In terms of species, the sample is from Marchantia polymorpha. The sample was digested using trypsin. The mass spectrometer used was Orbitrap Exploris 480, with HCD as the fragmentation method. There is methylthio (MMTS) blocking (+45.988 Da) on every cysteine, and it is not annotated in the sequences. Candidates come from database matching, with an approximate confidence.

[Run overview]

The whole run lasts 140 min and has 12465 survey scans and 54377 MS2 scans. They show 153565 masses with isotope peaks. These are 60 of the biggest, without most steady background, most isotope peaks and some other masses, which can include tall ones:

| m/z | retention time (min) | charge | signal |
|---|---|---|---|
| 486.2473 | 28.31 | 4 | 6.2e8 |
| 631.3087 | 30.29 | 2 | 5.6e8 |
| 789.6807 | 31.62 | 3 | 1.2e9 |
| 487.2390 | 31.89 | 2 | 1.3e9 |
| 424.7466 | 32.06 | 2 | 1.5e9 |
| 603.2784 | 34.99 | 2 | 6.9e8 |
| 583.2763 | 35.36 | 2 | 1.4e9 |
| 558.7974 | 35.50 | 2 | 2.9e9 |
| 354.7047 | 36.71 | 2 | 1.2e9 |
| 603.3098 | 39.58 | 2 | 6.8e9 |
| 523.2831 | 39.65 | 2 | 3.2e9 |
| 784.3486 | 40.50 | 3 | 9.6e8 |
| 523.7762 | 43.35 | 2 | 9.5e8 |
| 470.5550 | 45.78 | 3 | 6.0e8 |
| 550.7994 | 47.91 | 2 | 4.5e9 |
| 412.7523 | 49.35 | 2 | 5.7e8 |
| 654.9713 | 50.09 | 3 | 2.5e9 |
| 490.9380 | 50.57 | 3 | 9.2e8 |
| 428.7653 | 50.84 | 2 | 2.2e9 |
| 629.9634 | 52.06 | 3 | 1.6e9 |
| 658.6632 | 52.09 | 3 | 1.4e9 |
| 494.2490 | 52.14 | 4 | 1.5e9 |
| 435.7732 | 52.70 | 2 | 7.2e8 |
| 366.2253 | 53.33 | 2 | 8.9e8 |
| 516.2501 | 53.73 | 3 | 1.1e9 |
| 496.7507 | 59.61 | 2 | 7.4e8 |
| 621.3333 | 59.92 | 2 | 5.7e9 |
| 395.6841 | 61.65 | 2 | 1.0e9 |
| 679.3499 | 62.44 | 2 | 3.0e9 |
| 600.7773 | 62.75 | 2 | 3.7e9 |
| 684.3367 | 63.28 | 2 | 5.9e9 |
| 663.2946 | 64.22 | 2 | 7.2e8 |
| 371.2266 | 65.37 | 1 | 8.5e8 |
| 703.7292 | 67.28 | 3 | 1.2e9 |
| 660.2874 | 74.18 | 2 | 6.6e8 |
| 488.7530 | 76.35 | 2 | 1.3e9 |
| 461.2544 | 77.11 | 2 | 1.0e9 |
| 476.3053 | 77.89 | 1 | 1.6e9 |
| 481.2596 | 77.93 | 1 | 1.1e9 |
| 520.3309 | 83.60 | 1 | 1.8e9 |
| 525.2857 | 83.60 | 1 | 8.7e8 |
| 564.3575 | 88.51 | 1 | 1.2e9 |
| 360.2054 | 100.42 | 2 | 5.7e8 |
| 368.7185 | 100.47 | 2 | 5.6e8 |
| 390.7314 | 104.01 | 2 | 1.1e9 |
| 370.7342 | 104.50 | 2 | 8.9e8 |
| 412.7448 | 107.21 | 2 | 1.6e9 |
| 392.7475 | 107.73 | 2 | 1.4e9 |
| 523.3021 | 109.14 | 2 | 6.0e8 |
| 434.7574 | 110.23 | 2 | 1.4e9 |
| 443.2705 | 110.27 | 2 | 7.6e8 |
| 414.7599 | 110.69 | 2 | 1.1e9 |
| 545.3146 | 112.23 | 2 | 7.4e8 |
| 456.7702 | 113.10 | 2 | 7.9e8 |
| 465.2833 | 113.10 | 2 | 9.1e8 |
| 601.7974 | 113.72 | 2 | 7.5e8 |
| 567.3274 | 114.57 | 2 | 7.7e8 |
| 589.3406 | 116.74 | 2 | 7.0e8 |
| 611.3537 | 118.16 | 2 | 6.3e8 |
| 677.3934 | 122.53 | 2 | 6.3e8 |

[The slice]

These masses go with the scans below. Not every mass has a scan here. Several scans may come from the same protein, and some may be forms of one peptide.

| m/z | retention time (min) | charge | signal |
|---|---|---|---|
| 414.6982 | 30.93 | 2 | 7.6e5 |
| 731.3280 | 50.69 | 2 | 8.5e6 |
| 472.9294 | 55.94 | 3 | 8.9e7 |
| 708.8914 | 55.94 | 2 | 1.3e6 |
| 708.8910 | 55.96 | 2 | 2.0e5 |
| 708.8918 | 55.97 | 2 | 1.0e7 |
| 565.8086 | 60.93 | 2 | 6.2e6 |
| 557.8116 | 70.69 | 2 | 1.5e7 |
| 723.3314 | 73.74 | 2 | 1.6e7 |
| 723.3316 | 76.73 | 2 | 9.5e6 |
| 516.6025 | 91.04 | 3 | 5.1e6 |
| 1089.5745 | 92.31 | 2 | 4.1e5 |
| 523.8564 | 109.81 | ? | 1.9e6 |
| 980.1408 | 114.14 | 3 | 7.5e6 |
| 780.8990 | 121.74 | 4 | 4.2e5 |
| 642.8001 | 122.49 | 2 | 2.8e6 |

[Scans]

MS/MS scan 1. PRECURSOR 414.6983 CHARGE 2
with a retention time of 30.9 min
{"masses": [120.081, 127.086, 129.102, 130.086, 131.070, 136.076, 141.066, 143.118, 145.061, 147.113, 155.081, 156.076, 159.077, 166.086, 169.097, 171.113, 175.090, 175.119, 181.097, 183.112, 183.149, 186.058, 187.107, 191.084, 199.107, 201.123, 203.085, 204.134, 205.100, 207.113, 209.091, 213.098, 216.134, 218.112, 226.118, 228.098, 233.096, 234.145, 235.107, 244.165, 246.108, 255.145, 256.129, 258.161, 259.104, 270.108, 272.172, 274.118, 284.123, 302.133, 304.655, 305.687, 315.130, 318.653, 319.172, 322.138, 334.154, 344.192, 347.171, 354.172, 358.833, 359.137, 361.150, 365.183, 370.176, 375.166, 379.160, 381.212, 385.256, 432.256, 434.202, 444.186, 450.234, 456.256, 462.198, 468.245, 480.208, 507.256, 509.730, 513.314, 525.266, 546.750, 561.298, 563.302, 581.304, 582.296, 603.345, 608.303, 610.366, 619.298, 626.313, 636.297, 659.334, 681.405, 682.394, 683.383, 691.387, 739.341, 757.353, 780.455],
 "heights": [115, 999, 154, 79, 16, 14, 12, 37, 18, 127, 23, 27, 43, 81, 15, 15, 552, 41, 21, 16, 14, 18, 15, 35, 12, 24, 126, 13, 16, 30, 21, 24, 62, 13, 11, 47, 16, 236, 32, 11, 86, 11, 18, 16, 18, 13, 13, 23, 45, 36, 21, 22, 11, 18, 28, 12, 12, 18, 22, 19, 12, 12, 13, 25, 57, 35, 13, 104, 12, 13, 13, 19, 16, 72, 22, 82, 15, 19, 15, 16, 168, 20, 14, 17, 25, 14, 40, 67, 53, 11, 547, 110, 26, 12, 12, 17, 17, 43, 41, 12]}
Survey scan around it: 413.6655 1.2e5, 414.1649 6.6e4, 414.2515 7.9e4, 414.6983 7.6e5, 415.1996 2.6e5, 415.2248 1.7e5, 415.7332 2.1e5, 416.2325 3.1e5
Annotation:
147.113,y1
234.145,y2
381.212,y3
468.245,y4
525.266,y5
626.313,y6
757.353,y7
203.085,b2
361.150,b4
129.102,y1-H2O
130.086,y1-NH3
216.134,y2-H2O
450.234,y4-H2O
507.256,y5-H2O
608.303,y6-H2O
304.655,y6-H2O^2
739.341,y7-H2O
370.176,y7-H2O^2
175.090,a2
141.066,internal-TG-H2O
145.061,internal-GS
159.077,internal-TG
205.100,internal-MT-CO
207.113,internal-SF-CO
228.098,internal-TGS-H2O
233.096,internal-MT
235.107,internal-SF
246.108,internal-TGS
322.138,internal-SFS
379.160,internal-GSFS
120.081,Imm-F
Peptide: AMTGSFSK (99%)

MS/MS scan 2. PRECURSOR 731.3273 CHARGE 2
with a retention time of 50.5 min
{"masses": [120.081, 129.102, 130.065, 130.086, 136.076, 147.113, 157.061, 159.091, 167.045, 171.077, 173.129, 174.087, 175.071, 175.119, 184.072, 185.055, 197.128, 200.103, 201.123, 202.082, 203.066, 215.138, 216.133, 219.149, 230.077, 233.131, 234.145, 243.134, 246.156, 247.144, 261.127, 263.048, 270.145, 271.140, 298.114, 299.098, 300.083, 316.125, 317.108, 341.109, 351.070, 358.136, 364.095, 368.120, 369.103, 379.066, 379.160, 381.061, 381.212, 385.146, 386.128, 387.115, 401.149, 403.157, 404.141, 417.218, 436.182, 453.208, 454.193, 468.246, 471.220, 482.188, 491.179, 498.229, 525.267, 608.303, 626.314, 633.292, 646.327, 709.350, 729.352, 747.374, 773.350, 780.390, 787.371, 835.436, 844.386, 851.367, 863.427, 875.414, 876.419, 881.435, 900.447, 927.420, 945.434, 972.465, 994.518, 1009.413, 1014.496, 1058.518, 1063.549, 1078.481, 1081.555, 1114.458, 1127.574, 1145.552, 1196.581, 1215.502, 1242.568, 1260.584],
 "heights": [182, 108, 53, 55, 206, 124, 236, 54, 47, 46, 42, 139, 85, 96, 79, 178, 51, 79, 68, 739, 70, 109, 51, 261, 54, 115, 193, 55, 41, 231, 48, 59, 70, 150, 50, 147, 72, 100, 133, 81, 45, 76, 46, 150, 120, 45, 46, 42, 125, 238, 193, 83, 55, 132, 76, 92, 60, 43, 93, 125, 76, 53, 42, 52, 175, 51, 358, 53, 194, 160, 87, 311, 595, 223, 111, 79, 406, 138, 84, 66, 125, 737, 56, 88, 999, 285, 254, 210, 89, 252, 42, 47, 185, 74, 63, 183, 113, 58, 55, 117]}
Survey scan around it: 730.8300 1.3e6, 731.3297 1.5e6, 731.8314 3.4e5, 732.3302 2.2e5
Relative to scan 1, this peptide measures about 633.26 Da heavier. The peaks in common include that scan's y1, y2, y3, y4, y5 and y6.
Annotation:
147.113,y1
234.145,y2
381.212,y3
468.246,y4
525.267,y5
626.314,y6
773.350,y7
844.386,y8
945.434,y9
1058.518,y10
1145.552,y11
1260.584,y12
202.082,b2
317.108,b3
404.141,b4
129.102,y1-H2O
130.086,y1-NH3
216.133,y2-H2O
608.303,y6-H2O
709.350,y7-CH4SO
780.390,y8-CH4SO
881.435,y9-CH4SO
927.420,y9-H2O
994.518,y10-CH4SO
1081.555,y11-CH4SO
1196.581,y12-CH4SO
1242.568,y12-H2O
184.072,b2-H2O
185.055,b2-NH3
299.098,b3-H2O
300.083,b3-NH3
386.128,b4-H2O
387.115,b4-NH3
174.087,a2
173.129,internal-SI-CO
175.071,internal-N(+0.98)S-CO
197.128,internal-IT-H2O
201.123,internal-SI
203.066,internal-N(+0.98)S
215.138,internal-IT
230.077,internal-NN(+0.98)
379.160,internal-GSFS
120.081,Imm-F
Peptide: SNN(+0.98)SITAM(+15.99)TGSFSK (95%)

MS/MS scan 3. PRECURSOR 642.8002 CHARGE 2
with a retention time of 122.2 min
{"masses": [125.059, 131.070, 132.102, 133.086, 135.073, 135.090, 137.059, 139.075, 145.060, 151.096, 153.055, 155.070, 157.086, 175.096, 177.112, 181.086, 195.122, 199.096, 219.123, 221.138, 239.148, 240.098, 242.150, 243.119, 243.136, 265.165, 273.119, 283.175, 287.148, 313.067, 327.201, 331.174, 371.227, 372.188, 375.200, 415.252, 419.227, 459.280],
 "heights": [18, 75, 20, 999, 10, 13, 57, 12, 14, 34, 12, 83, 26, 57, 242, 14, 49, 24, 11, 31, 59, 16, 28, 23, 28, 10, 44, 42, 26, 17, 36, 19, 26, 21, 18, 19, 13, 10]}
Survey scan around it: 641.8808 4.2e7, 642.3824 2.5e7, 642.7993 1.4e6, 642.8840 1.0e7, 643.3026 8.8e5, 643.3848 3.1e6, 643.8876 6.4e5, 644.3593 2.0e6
Annotation:
132.102,y1
145.060,b2
273.119,b3
372.188,b4
242.150,y2-H2O
243.136,y2-NH3
Peptide: SGQVVCYLEQL (65%); else something else (35%)

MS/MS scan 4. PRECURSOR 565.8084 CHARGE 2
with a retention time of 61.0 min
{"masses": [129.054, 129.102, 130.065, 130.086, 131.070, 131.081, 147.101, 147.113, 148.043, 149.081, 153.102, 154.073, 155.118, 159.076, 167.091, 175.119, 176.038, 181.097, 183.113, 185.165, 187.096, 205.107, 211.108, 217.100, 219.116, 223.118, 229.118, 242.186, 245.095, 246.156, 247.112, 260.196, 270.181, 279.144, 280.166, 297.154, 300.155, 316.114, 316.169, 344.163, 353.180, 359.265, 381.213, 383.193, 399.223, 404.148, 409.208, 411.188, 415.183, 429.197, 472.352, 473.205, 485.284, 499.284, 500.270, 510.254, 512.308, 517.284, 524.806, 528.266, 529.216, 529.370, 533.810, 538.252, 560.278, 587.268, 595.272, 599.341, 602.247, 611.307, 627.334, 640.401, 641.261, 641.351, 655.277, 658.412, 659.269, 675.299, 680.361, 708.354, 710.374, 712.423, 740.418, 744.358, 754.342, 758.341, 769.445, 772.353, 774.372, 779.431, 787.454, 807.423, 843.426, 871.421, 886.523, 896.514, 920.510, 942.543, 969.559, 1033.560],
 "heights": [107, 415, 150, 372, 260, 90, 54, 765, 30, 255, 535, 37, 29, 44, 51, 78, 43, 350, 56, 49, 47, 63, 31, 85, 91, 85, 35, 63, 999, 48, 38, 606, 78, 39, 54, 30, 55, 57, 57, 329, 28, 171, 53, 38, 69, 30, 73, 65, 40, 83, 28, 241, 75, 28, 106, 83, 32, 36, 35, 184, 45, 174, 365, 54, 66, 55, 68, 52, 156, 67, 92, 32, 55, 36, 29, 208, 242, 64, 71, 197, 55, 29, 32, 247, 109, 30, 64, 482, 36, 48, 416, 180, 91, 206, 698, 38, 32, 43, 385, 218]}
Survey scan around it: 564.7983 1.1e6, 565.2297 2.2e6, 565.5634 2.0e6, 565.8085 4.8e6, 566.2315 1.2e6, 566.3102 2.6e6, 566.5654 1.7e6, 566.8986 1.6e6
Annotation:
147.113,y1
260.196,y2
359.265,y3
472.352,y4
529.370,y5
658.412,y6
787.454,y7
886.523,y8
1033.560,y9
517.284,y9^2
245.095,b2
344.163,b3
473.205,b4
602.247,b5
659.269,b6
772.353,b7
871.421,b8
129.102,y1-H2O
130.086,y1-NH3
242.186,y2-H2O
640.401,y6-H2O
769.445,y7-H2O
969.559,y9-CH4SO
485.284,y9-CH4SO^2
181.097,b2-CH4SO
280.166,b3-CH4SO
409.208,b4-CH4SO
538.252,b5-CH4SO
595.272,b6-CH4SO
641.261,b6-H2O
708.354,b7-CH4SO
754.342,b7-H2O
807.423,b8-CH4SO
920.510,b9-CH4SO
217.100,a2
316.169,a3
744.358,a7
843.426,a8
533.810,precursor-CH4SO^2
211.108,internal-VE-H2O
219.116,internal-M(+15.99)V-CO
229.118,internal-VE
247.112,internal-M(+15.99)V
270.181,internal-GLV
300.155,internal-EGL
316.114,internal-EEG
399.223,internal-EGLV
415.183,internal-VEEG
429.197,internal-EEGL
Peptide: PM(+15.99)VEEGLVIK (99%)

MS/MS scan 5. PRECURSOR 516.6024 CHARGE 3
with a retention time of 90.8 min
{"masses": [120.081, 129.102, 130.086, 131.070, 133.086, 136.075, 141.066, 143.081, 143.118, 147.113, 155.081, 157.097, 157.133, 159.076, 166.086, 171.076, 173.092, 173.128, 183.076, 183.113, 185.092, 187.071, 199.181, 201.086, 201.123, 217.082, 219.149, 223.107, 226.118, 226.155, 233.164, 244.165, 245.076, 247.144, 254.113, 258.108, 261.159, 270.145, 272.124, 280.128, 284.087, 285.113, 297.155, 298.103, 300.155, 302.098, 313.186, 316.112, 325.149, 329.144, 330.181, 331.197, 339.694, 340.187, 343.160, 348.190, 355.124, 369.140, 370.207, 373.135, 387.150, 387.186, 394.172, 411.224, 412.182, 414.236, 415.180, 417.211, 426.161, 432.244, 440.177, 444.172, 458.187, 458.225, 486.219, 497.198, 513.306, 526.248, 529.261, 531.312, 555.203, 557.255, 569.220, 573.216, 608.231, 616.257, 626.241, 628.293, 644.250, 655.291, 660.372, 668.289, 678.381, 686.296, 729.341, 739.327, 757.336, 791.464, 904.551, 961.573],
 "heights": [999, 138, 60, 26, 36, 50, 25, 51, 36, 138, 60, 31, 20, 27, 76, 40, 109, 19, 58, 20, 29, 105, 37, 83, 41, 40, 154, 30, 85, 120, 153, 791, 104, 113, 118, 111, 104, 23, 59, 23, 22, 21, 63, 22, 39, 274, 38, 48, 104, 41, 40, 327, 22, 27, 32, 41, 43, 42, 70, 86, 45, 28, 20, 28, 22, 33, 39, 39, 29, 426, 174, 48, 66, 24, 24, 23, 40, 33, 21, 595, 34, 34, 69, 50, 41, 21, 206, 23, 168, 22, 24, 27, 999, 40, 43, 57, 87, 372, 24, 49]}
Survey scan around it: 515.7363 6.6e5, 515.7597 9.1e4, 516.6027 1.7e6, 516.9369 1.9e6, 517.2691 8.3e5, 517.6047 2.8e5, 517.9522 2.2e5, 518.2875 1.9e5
Annotation:
147.113,y1
244.165,y2
331.197,y3
432.244,y4
531.312,y5
678.381,y6
339.694,y6^2
791.464,y7
904.551,y8
961.573,y9
201.086,b2
272.124,b3
343.160,b4
458.187,b5
644.250,b7
757.336,b8
129.102,y1-H2O
130.086,y1-NH3
226.155,y2-H2O
313.186,y3-H2O
157.097,y3-H2O^2
414.236,y4-H2O
513.306,y5-H2O
660.372,y6-H2O
183.076,b2-H2O
254.113,b3-H2O
325.149,b4-H2O
440.177,b5-H2O
569.220,b6-H2O
626.241,b7-H2O
739.327,b8-H2O
173.092,a2
616.257,a7
729.341,a8
143.081,internal-AA
159.076,internal-AD-CO
173.128,internal-VT-CO
183.113,internal-VT-H2O
185.092,internal-SP
187.071,internal-AD
201.123,internal-VT
217.082,internal-DE-CO
219.149,internal-FV-CO
233.164,internal-LF-CO
245.076,internal-DE
247.144,internal-FV
258.108,internal-AAD
261.159,internal-LF
284.087,internal-DEG-H2O
298.103,internal-ADE-H2O
300.155,internal-EGL
302.098,internal-DEG
316.112,internal-ADE
329.144,internal-AAAD
330.181,internal-FVT-H2O
348.190,internal-FVT
373.135,internal-ADEG
387.150,internal-AADE
415.180,internal-DEGL
120.081,Imm-F
Peptide: EAAADEGLLFVTSPK (99%)

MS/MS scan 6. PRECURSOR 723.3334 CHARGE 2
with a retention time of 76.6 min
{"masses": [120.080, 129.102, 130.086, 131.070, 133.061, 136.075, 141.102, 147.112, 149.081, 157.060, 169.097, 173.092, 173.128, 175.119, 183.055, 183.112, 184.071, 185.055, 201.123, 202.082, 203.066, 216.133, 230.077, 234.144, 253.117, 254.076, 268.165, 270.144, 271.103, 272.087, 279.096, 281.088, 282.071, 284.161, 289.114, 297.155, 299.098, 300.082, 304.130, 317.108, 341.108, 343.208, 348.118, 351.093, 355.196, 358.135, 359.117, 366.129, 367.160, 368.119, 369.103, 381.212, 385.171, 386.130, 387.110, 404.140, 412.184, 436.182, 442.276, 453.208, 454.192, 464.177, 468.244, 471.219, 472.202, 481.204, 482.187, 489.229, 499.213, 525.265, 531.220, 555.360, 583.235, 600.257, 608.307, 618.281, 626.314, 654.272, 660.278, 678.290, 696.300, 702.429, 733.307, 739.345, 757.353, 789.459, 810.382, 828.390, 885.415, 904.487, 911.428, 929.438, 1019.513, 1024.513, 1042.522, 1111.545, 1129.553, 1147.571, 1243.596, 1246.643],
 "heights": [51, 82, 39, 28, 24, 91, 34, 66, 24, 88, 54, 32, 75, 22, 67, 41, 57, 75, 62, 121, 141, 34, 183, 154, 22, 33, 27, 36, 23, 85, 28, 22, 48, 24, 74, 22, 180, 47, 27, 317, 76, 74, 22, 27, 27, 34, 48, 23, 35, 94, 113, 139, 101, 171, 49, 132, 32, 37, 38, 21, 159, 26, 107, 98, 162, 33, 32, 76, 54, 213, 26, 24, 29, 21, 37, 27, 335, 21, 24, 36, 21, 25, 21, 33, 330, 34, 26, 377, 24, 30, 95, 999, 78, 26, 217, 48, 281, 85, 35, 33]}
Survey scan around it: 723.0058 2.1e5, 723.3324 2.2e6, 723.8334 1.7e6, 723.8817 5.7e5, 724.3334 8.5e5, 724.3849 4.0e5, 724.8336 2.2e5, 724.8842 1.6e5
Against scan 2, this peptide measures about 15.99 Da lighter. Recurring here: that scan's b3, b4, y1, y2, y3, y4, y5 and y6. Moved by the same mass: scan 2's y7 to 757.353, y8 to 828.390, y9 to 929.438, y10 to 1042.522, y11 to 1129.553.
Annotation:
147.112,y1
234.144,y2
381.212,y3
468.244,y4
525.265,y5
626.314,y6
757.353,y7
828.390,y8
929.438,y9
1042.522,y10
1129.553,y11
1243.596,y12
203.066,b2
317.108,b3
404.140,b4
129.102,y1-H2O
130.086,y1-NH3
216.133,y2-H2O
608.307,y6-H2O
739.345,y7-H2O
810.382,y8-H2O
911.428,y9-H2O
1024.513,y10-H2O
1111.545,y11-H2O
185.055,b2-H2O
299.098,b3-H2O
300.082,b3-NH3
386.130,b4-H2O
387.110,b4-NH3
499.213,b5-H2O
600.257,b6-H2O
289.114,a3
173.092,internal-TA
173.128,internal-SI-CO
183.112,internal-SI-H2O
184.071,internal-NS-H2O
201.123,internal-SI
202.082,internal-NS
230.077,internal-N(+0.98)N
304.130,internal-TAM
120.080,Imm-F
Peptide: SN(+0.98)NSITAMTGSFSK (90%); else SNN(+0.98)SITAMTGSFSK (10%)
These differ only in where the modification sits.

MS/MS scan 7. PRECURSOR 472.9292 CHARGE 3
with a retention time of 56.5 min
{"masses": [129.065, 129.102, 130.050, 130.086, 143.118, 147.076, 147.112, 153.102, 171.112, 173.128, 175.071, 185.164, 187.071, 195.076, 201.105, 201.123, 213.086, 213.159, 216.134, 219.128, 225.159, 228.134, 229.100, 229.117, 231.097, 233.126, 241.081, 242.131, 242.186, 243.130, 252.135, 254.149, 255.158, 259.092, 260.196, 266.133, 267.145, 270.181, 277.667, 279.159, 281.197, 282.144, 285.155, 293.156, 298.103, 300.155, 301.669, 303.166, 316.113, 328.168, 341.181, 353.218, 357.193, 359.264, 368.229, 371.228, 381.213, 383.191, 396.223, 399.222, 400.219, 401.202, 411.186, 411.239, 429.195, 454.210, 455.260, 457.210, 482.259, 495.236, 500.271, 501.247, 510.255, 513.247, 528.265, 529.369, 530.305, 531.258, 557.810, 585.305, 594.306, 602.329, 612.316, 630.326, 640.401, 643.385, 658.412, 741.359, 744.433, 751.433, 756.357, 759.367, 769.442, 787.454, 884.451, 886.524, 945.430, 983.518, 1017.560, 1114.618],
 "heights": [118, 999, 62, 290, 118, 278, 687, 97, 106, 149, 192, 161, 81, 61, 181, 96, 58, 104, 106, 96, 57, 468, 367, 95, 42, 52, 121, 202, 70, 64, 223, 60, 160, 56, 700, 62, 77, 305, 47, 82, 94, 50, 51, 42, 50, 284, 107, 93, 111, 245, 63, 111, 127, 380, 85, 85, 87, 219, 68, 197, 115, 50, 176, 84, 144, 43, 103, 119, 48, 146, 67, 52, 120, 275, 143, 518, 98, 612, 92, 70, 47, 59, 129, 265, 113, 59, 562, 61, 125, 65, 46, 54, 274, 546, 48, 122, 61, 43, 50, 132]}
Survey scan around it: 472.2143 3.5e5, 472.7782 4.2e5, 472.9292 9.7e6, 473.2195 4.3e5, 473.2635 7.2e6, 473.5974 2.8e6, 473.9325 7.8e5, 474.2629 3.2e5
Compared with scan 4, the neutral mass is about 286.16 Da heavier. Recurring here: that scan's y1, y2, y3, y5, y6, y7 and y8. Moved by the same mass: scan 4's b2 to 531.258 (b5 here), b3 to 630.326 (b6 here), b4 to 759.367 (b7 here), b6 to 945.430 (b9 here).
Annotation:
147.112,y1
260.196,y2
359.264,y3
529.369,y5
658.412,y6
787.454,y7
886.524,y8
1017.560,y9
1114.618,y10
557.810,y10^2
175.071,b2
303.166,b3
400.219,b4
531.258,b5
266.133,b5^2
630.326,b6
759.367,b7
945.430,b9
129.102,y1-H2O
130.086,y1-NH3
242.186,y2-H2O
640.401,y6-H2O
769.442,y7-H2O
285.155,b3-H2O
383.191,b4-NH3
513.247,b5-H2O
612.316,b6-H2O
741.359,b7-H2O
147.076,a2
602.329,a6
143.118,internal-GL-CO
171.112,internal-GL
185.164,internal-LV-CO
187.071,internal-EG
201.105,internal-PM-CO
201.123,internal-VE-CO
213.159,internal-LV
216.134,internal-SK
229.100,internal-PM
229.117,internal-VE
231.097,internal-EE-CO
241.081,internal-EE-H2O
259.092,internal-EE
270.181,internal-GLV
282.144,internal-EGL-H2O
298.103,internal-EEG-H2O
300.155,internal-EGL
316.113,internal-EEG
328.168,internal-PMV
357.193,internal-KPM
399.222,internal-EGLV
429.195,internal-EEGL
457.210,internal-PMVE
Peptide: SSKPMVEEGLVIK (99%)

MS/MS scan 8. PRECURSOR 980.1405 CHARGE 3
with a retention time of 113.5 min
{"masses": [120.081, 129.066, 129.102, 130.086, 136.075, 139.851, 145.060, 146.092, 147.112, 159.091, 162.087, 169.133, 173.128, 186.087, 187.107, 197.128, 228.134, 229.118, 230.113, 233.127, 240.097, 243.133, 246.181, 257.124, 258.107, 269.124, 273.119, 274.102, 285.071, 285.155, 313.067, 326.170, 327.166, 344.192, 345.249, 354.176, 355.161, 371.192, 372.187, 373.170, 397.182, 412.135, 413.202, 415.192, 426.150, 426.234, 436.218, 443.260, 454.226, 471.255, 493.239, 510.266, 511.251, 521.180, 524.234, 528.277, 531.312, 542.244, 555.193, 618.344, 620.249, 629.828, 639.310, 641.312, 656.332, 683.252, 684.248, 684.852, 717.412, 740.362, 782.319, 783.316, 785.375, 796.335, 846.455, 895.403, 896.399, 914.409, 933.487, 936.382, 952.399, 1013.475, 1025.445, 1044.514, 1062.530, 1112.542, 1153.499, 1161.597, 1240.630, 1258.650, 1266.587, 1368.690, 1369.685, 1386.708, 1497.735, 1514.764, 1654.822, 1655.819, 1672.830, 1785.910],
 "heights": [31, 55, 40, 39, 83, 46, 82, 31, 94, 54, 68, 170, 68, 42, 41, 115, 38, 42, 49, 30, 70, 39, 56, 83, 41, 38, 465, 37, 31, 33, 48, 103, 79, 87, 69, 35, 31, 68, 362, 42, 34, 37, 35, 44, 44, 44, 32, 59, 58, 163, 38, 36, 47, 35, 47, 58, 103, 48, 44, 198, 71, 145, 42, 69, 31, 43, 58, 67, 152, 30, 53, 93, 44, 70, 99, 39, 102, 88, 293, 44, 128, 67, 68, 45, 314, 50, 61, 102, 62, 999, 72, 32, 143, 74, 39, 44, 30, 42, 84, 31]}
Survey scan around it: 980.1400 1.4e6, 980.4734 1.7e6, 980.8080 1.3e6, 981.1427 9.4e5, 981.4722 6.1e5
Annotation:
147.112,y1
246.181,y2
345.249,y3
173.128,y3^2
531.312,y5
618.344,y6
717.412,y7
846.455,y8
933.487,y9
1062.530,y10
1161.597,y11
1258.650,y12
629.828,y12^2
1386.708,y13
1514.764,y14
1672.830,y16
1785.910,y17
145.060,b2
273.119,b3
372.187,b4
471.255,b5
620.249,b6
783.316,b7
896.399,b8
1025.445,b9
1153.499,b10
1266.587,b11
129.102,y1-H2O
130.086,y1-NH3
1044.514,y10-H2O
1240.630,y12-H2O
1368.690,y13-H2O
1369.685,y13-NH3
684.852,y13-H2O^2
1497.735,y14-NH3
1654.822,y16-H2O
1655.819,y16-NH3
354.176,b4-H2O
355.161,b4-NH3
454.226,b5-NH3
344.192,a4
443.260,a5
169.133,internal-PV-CO
186.087,internal-GQ
187.107,internal-VS
197.128,internal-PV
228.134,internal-QV
229.118,internal-VE
230.113,internal-TQ
240.097,internal-EQ-H2O
243.133,internal-LE
257.124,internal-QQ
258.107,internal-EQ
274.102,internal-SGE
285.071,internal-CY-CO
285.155,internal-GQV
313.067,internal-CY
326.170,internal-PVE
371.192,internal-LEQ
373.170,internal-EVSG
412.135,internal-VCY
413.202,internal-PVES
415.192,internal-GTQQ
426.150,internal-CYL
542.244,internal-PVESE
555.193,internal-CYLE
641.312,internal-PVESEV
136.075,Imm-Y
Peptide: SGQVVCYLEQLGTQQPVESEVSGEVVK (99%)

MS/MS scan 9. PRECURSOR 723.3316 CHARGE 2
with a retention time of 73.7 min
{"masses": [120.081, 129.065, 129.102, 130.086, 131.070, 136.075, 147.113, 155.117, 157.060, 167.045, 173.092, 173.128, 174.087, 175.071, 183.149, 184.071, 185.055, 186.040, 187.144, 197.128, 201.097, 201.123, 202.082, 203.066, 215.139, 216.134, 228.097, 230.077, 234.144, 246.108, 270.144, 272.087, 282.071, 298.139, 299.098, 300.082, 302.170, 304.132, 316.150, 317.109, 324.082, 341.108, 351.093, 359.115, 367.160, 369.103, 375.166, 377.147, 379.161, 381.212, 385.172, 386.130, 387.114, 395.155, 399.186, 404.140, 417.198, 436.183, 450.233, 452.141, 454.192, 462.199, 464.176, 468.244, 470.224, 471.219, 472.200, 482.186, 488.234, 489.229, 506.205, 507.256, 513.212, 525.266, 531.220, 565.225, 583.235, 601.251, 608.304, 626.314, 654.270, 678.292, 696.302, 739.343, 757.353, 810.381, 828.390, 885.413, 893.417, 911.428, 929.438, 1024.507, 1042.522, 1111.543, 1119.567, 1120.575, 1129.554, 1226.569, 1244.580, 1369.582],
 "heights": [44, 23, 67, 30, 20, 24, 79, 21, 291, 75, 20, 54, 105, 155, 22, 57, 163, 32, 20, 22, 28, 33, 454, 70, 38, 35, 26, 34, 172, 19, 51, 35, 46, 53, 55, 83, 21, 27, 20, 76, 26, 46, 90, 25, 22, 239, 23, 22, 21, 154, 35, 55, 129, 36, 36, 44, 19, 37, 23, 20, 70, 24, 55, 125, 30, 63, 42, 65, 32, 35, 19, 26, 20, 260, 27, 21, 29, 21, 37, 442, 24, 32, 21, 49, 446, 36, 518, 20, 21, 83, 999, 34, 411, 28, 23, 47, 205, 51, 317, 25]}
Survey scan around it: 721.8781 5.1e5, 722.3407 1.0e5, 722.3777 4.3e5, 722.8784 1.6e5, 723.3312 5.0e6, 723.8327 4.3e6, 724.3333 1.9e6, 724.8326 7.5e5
The same precursor as scan 6, but 3 min earlier. A modification may sit on another residue here, which would move the fragments between the two sites. The peaks in common include that scan's y4, y5, y6, y7, y8, y9, y10 and y11.
Annotation:
147.113,y1
234.144,y2
381.212,y3
468.244,y4
525.266,y5
626.314,y6
757.353,y7
828.390,y8
929.438,y9
1042.522,y10
1129.554,y11
1244.580,y12
202.082,b2
317.109,b3
404.140,b4
129.102,y1-H2O
130.086,y1-NH3
216.134,y2-H2O
450.233,y4-H2O
507.256,y5-H2O
608.304,y6-H2O
739.343,y7-H2O
810.381,y8-H2O
911.428,y9-H2O
1024.507,y10-H2O
1111.543,y11-H2O
1226.569,y12-H2O
184.071,b2-H2O
185.055,b2-NH3
299.098,b3-H2O
300.082,b3-NH3
386.130,b4-H2O
387.114,b4-NH3
601.251,b6-NH3
174.087,a2
173.092,internal-TA
173.128,internal-SI-CO
175.071,internal-N(+0.98)S-CO
187.144,internal-IT-CO
197.128,internal-IT-H2O
201.123,internal-SI
203.066,internal-N(+0.98)S
215.139,internal-IT
228.097,internal-TGS-H2O
230.077,internal-NN(+0.98)
246.108,internal-TGS
298.139,internal-N(+0.98)SI-H2O
302.170,internal-SIT
304.132,internal-TAM
316.150,internal-N(+0.98)SI
377.147,internal-MTGS
379.161,internal-GSFS
417.198,internal-N(+0.98)SIT
120.081,Imm-F
Peptide: SNN(+0.98)SITAMTGSFSK (98%)

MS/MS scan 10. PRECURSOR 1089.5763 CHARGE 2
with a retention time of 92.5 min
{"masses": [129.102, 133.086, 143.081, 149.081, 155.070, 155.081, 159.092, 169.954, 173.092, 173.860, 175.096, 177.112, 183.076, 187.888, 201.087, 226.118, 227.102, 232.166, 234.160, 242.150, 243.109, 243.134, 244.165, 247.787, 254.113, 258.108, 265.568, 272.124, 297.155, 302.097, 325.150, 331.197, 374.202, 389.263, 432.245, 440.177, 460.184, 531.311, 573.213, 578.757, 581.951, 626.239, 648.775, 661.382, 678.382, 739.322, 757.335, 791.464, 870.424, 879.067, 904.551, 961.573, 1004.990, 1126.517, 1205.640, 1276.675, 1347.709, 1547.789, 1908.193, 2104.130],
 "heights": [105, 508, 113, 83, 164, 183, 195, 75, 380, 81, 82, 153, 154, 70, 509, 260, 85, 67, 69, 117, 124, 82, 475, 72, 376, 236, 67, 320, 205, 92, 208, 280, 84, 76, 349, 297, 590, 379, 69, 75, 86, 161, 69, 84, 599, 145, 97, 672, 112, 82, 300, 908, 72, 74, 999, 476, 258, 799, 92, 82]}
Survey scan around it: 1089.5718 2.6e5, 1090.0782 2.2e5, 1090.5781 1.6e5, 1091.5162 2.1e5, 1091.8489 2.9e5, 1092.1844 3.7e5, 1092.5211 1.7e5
Against scan 5, the neutral mass is about 630.35 Da heavier. The peaks in common include scan 5's y2, y3, y4, y5, y6, y7, y8 and y9.
Annotation:
244.165,y2
331.197,y3
432.245,y4
531.311,y5
678.382,y6
791.464,y7
904.551,y8
961.573,y9
1205.640,y11
1276.675,y12
1347.709,y13
1547.789,y15
129.102,y1-H2O
143.081,internal-AA
173.092,internal-EA-CO
183.076,internal-EA-H2O
201.087,internal-EA
243.134,internal-LE
254.113,internal-EAA-H2O
258.108,internal-AAD
272.124,internal-EAA
302.097,internal-DEG
Peptide: SLFGLLEAAADEGLLFVTSPK (90%)

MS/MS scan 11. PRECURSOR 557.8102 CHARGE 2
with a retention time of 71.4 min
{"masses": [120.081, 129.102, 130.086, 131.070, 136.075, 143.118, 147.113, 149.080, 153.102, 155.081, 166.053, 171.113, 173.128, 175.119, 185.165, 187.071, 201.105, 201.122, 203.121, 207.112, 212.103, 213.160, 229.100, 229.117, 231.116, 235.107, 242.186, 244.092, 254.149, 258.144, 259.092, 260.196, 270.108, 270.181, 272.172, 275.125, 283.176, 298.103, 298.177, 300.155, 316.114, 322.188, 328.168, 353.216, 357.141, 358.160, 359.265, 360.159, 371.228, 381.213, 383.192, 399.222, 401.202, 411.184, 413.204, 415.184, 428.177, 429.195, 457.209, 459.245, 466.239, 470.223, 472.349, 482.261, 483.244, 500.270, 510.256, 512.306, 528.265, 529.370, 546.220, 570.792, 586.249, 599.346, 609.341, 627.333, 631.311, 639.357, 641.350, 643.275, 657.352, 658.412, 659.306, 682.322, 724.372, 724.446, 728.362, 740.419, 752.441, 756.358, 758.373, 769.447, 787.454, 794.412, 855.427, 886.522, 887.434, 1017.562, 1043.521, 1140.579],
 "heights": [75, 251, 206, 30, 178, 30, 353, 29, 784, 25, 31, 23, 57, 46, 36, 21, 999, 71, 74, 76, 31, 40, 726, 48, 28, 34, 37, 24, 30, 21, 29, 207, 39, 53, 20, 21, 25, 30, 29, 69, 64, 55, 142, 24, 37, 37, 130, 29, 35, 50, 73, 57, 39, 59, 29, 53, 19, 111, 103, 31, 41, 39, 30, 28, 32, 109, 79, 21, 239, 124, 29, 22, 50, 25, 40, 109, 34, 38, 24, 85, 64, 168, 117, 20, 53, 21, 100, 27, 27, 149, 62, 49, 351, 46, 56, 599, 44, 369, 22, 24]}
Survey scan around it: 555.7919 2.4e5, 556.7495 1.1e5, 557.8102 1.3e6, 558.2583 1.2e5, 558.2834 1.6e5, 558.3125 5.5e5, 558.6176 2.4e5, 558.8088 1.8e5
Relative to scan 4, this peptide measures about 16.00 Da lighter. The peaks in common include that scan's y1, y2, y3, y4, y5, y6, y7 and y8. Moved by the same mass: that scan's b2 to 229.100, b3 to 328.168, b4 to 457.209, b5 to 586.249, b6 to 643.275.
Annotation:
147.113,y1
260.196,y2
359.265,y3
472.349,y4
529.370,y5
658.412,y6
787.454,y7
886.522,y8
1017.562,y9
229.100,b2
328.168,b3
457.209,b4
586.249,b5
643.275,b6
756.358,b7
855.427,b8
129.102,y1-H2O
130.086,y1-NH3
242.186,y2-H2O
769.447,y7-H2O
201.105,a2
728.362,a7
143.118,internal-GL-CO
171.113,internal-GL
185.165,internal-LV-CO
187.071,internal-EG
201.122,internal-VE-CO
203.121,internal-MV-CO
213.160,internal-LV
229.117,internal-VE
231.116,internal-MV
259.092,internal-EE
270.181,internal-GLV
298.103,internal-EEG-H2O
300.155,internal-EGL
316.114,internal-EEG
358.160,internal-VEE
360.159,internal-MVE
399.222,internal-EGLV
415.184,internal-VEEG
429.195,internal-EEGL
Peptide: PMVEEGLVIK (99%)

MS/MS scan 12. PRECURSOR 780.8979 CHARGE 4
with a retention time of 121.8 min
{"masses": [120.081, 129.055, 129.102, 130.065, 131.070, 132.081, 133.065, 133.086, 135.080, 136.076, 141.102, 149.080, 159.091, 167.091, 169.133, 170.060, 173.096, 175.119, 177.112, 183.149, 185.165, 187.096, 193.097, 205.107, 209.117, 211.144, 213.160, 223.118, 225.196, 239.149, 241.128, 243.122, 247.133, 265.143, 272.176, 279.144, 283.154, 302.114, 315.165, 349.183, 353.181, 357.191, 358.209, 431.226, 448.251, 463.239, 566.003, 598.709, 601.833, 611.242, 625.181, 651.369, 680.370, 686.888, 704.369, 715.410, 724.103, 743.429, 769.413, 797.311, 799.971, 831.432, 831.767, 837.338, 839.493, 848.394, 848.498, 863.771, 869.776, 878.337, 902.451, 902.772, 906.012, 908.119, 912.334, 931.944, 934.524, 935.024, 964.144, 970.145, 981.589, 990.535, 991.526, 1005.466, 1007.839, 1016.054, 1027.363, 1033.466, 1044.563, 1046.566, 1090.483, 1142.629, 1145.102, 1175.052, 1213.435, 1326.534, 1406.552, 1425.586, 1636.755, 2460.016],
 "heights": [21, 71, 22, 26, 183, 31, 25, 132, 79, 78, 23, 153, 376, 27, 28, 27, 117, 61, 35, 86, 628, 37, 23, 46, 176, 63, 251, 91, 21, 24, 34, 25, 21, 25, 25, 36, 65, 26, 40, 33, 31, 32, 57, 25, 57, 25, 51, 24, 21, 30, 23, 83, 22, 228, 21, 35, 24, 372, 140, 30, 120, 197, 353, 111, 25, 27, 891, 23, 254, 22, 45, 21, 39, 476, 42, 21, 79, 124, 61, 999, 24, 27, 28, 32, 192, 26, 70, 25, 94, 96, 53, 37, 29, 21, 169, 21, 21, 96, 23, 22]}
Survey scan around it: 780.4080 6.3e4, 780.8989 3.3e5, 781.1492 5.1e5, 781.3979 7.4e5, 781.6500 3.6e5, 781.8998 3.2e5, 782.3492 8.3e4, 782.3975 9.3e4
Annotation: none
Peptide: unknown

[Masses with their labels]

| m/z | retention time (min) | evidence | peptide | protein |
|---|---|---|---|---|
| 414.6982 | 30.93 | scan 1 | AMTGSFSK | Lipoyl-binding domain-containing protein (A0A176VWN7) |
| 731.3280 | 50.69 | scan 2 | SNN(+0.98)SITAM(+15.99)TGSFSK | Lipoyl-binding domain-containing protein (A0A176VWN7) |
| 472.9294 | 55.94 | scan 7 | SSKPMVEEGLVIK | Lipoyl-binding domain-containing protein (A0A176VWN7) |
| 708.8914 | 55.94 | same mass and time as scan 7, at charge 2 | SSKPMVEEGLVIK | Lipoyl-binding domain-containing protein (A0A176VWN7) |
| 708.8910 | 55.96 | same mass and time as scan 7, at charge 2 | SSKPMVEEGLVIK | Lipoyl-binding domain-containing protein (A0A176VWN7) |
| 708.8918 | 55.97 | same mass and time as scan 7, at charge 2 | SSKPMVEEGLVIK | Lipoyl-binding domain-containing protein (A0A176VWN7) |
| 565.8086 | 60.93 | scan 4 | PM(+15.99)VEEGLVIK | Lipoyl-binding domain-containing protein (A0A176VWN7) |
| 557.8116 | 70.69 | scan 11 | PMVEEGLVIK | Lipoyl-binding domain-containing protein (A0A176VWN7) |
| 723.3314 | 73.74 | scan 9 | SNN(+0.98)SITAMTGSFSK | Lipoyl-binding domain-containing protein (A0A176VWN7) |
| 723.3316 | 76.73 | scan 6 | SN(+0.98)NSITAMTGSFSK (site uncertain) | Lipoyl-binding domain-containing protein (A0A176VWN7) |
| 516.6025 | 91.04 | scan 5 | EAAADEGLLFVTSPK | Lipoyl-binding domain-containing protein (A0A176VWN7) |
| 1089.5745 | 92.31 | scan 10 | SLFGLLEAAADEGLLFVTSPK | Lipoyl-binding domain-containing protein (A0A176VWN7) |
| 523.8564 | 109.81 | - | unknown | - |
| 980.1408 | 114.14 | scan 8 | SGQVVCYLEQLGTQQPVESEVSGEVVK | Lipoyl-binding domain-containing protein (A0A176VWN7) |
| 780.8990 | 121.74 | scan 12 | unknown | - |
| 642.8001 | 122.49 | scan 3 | SGQVVCYLEQL (uncertain) | Lipoyl-binding domain-containing protein (A0A176VWN7), if the peptide is right |

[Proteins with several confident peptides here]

- Scans 1, 2, 4, 5, 6, 7, 8, 9, 10 and 11: 7 peptides of Lipoyl-binding domain-containing protein (AXG93_2210s1080, A0A176VWN7). These scans cover residues 169-182, 185-205 and 219-258 of its 292 residues. Scan 3 may belong here too.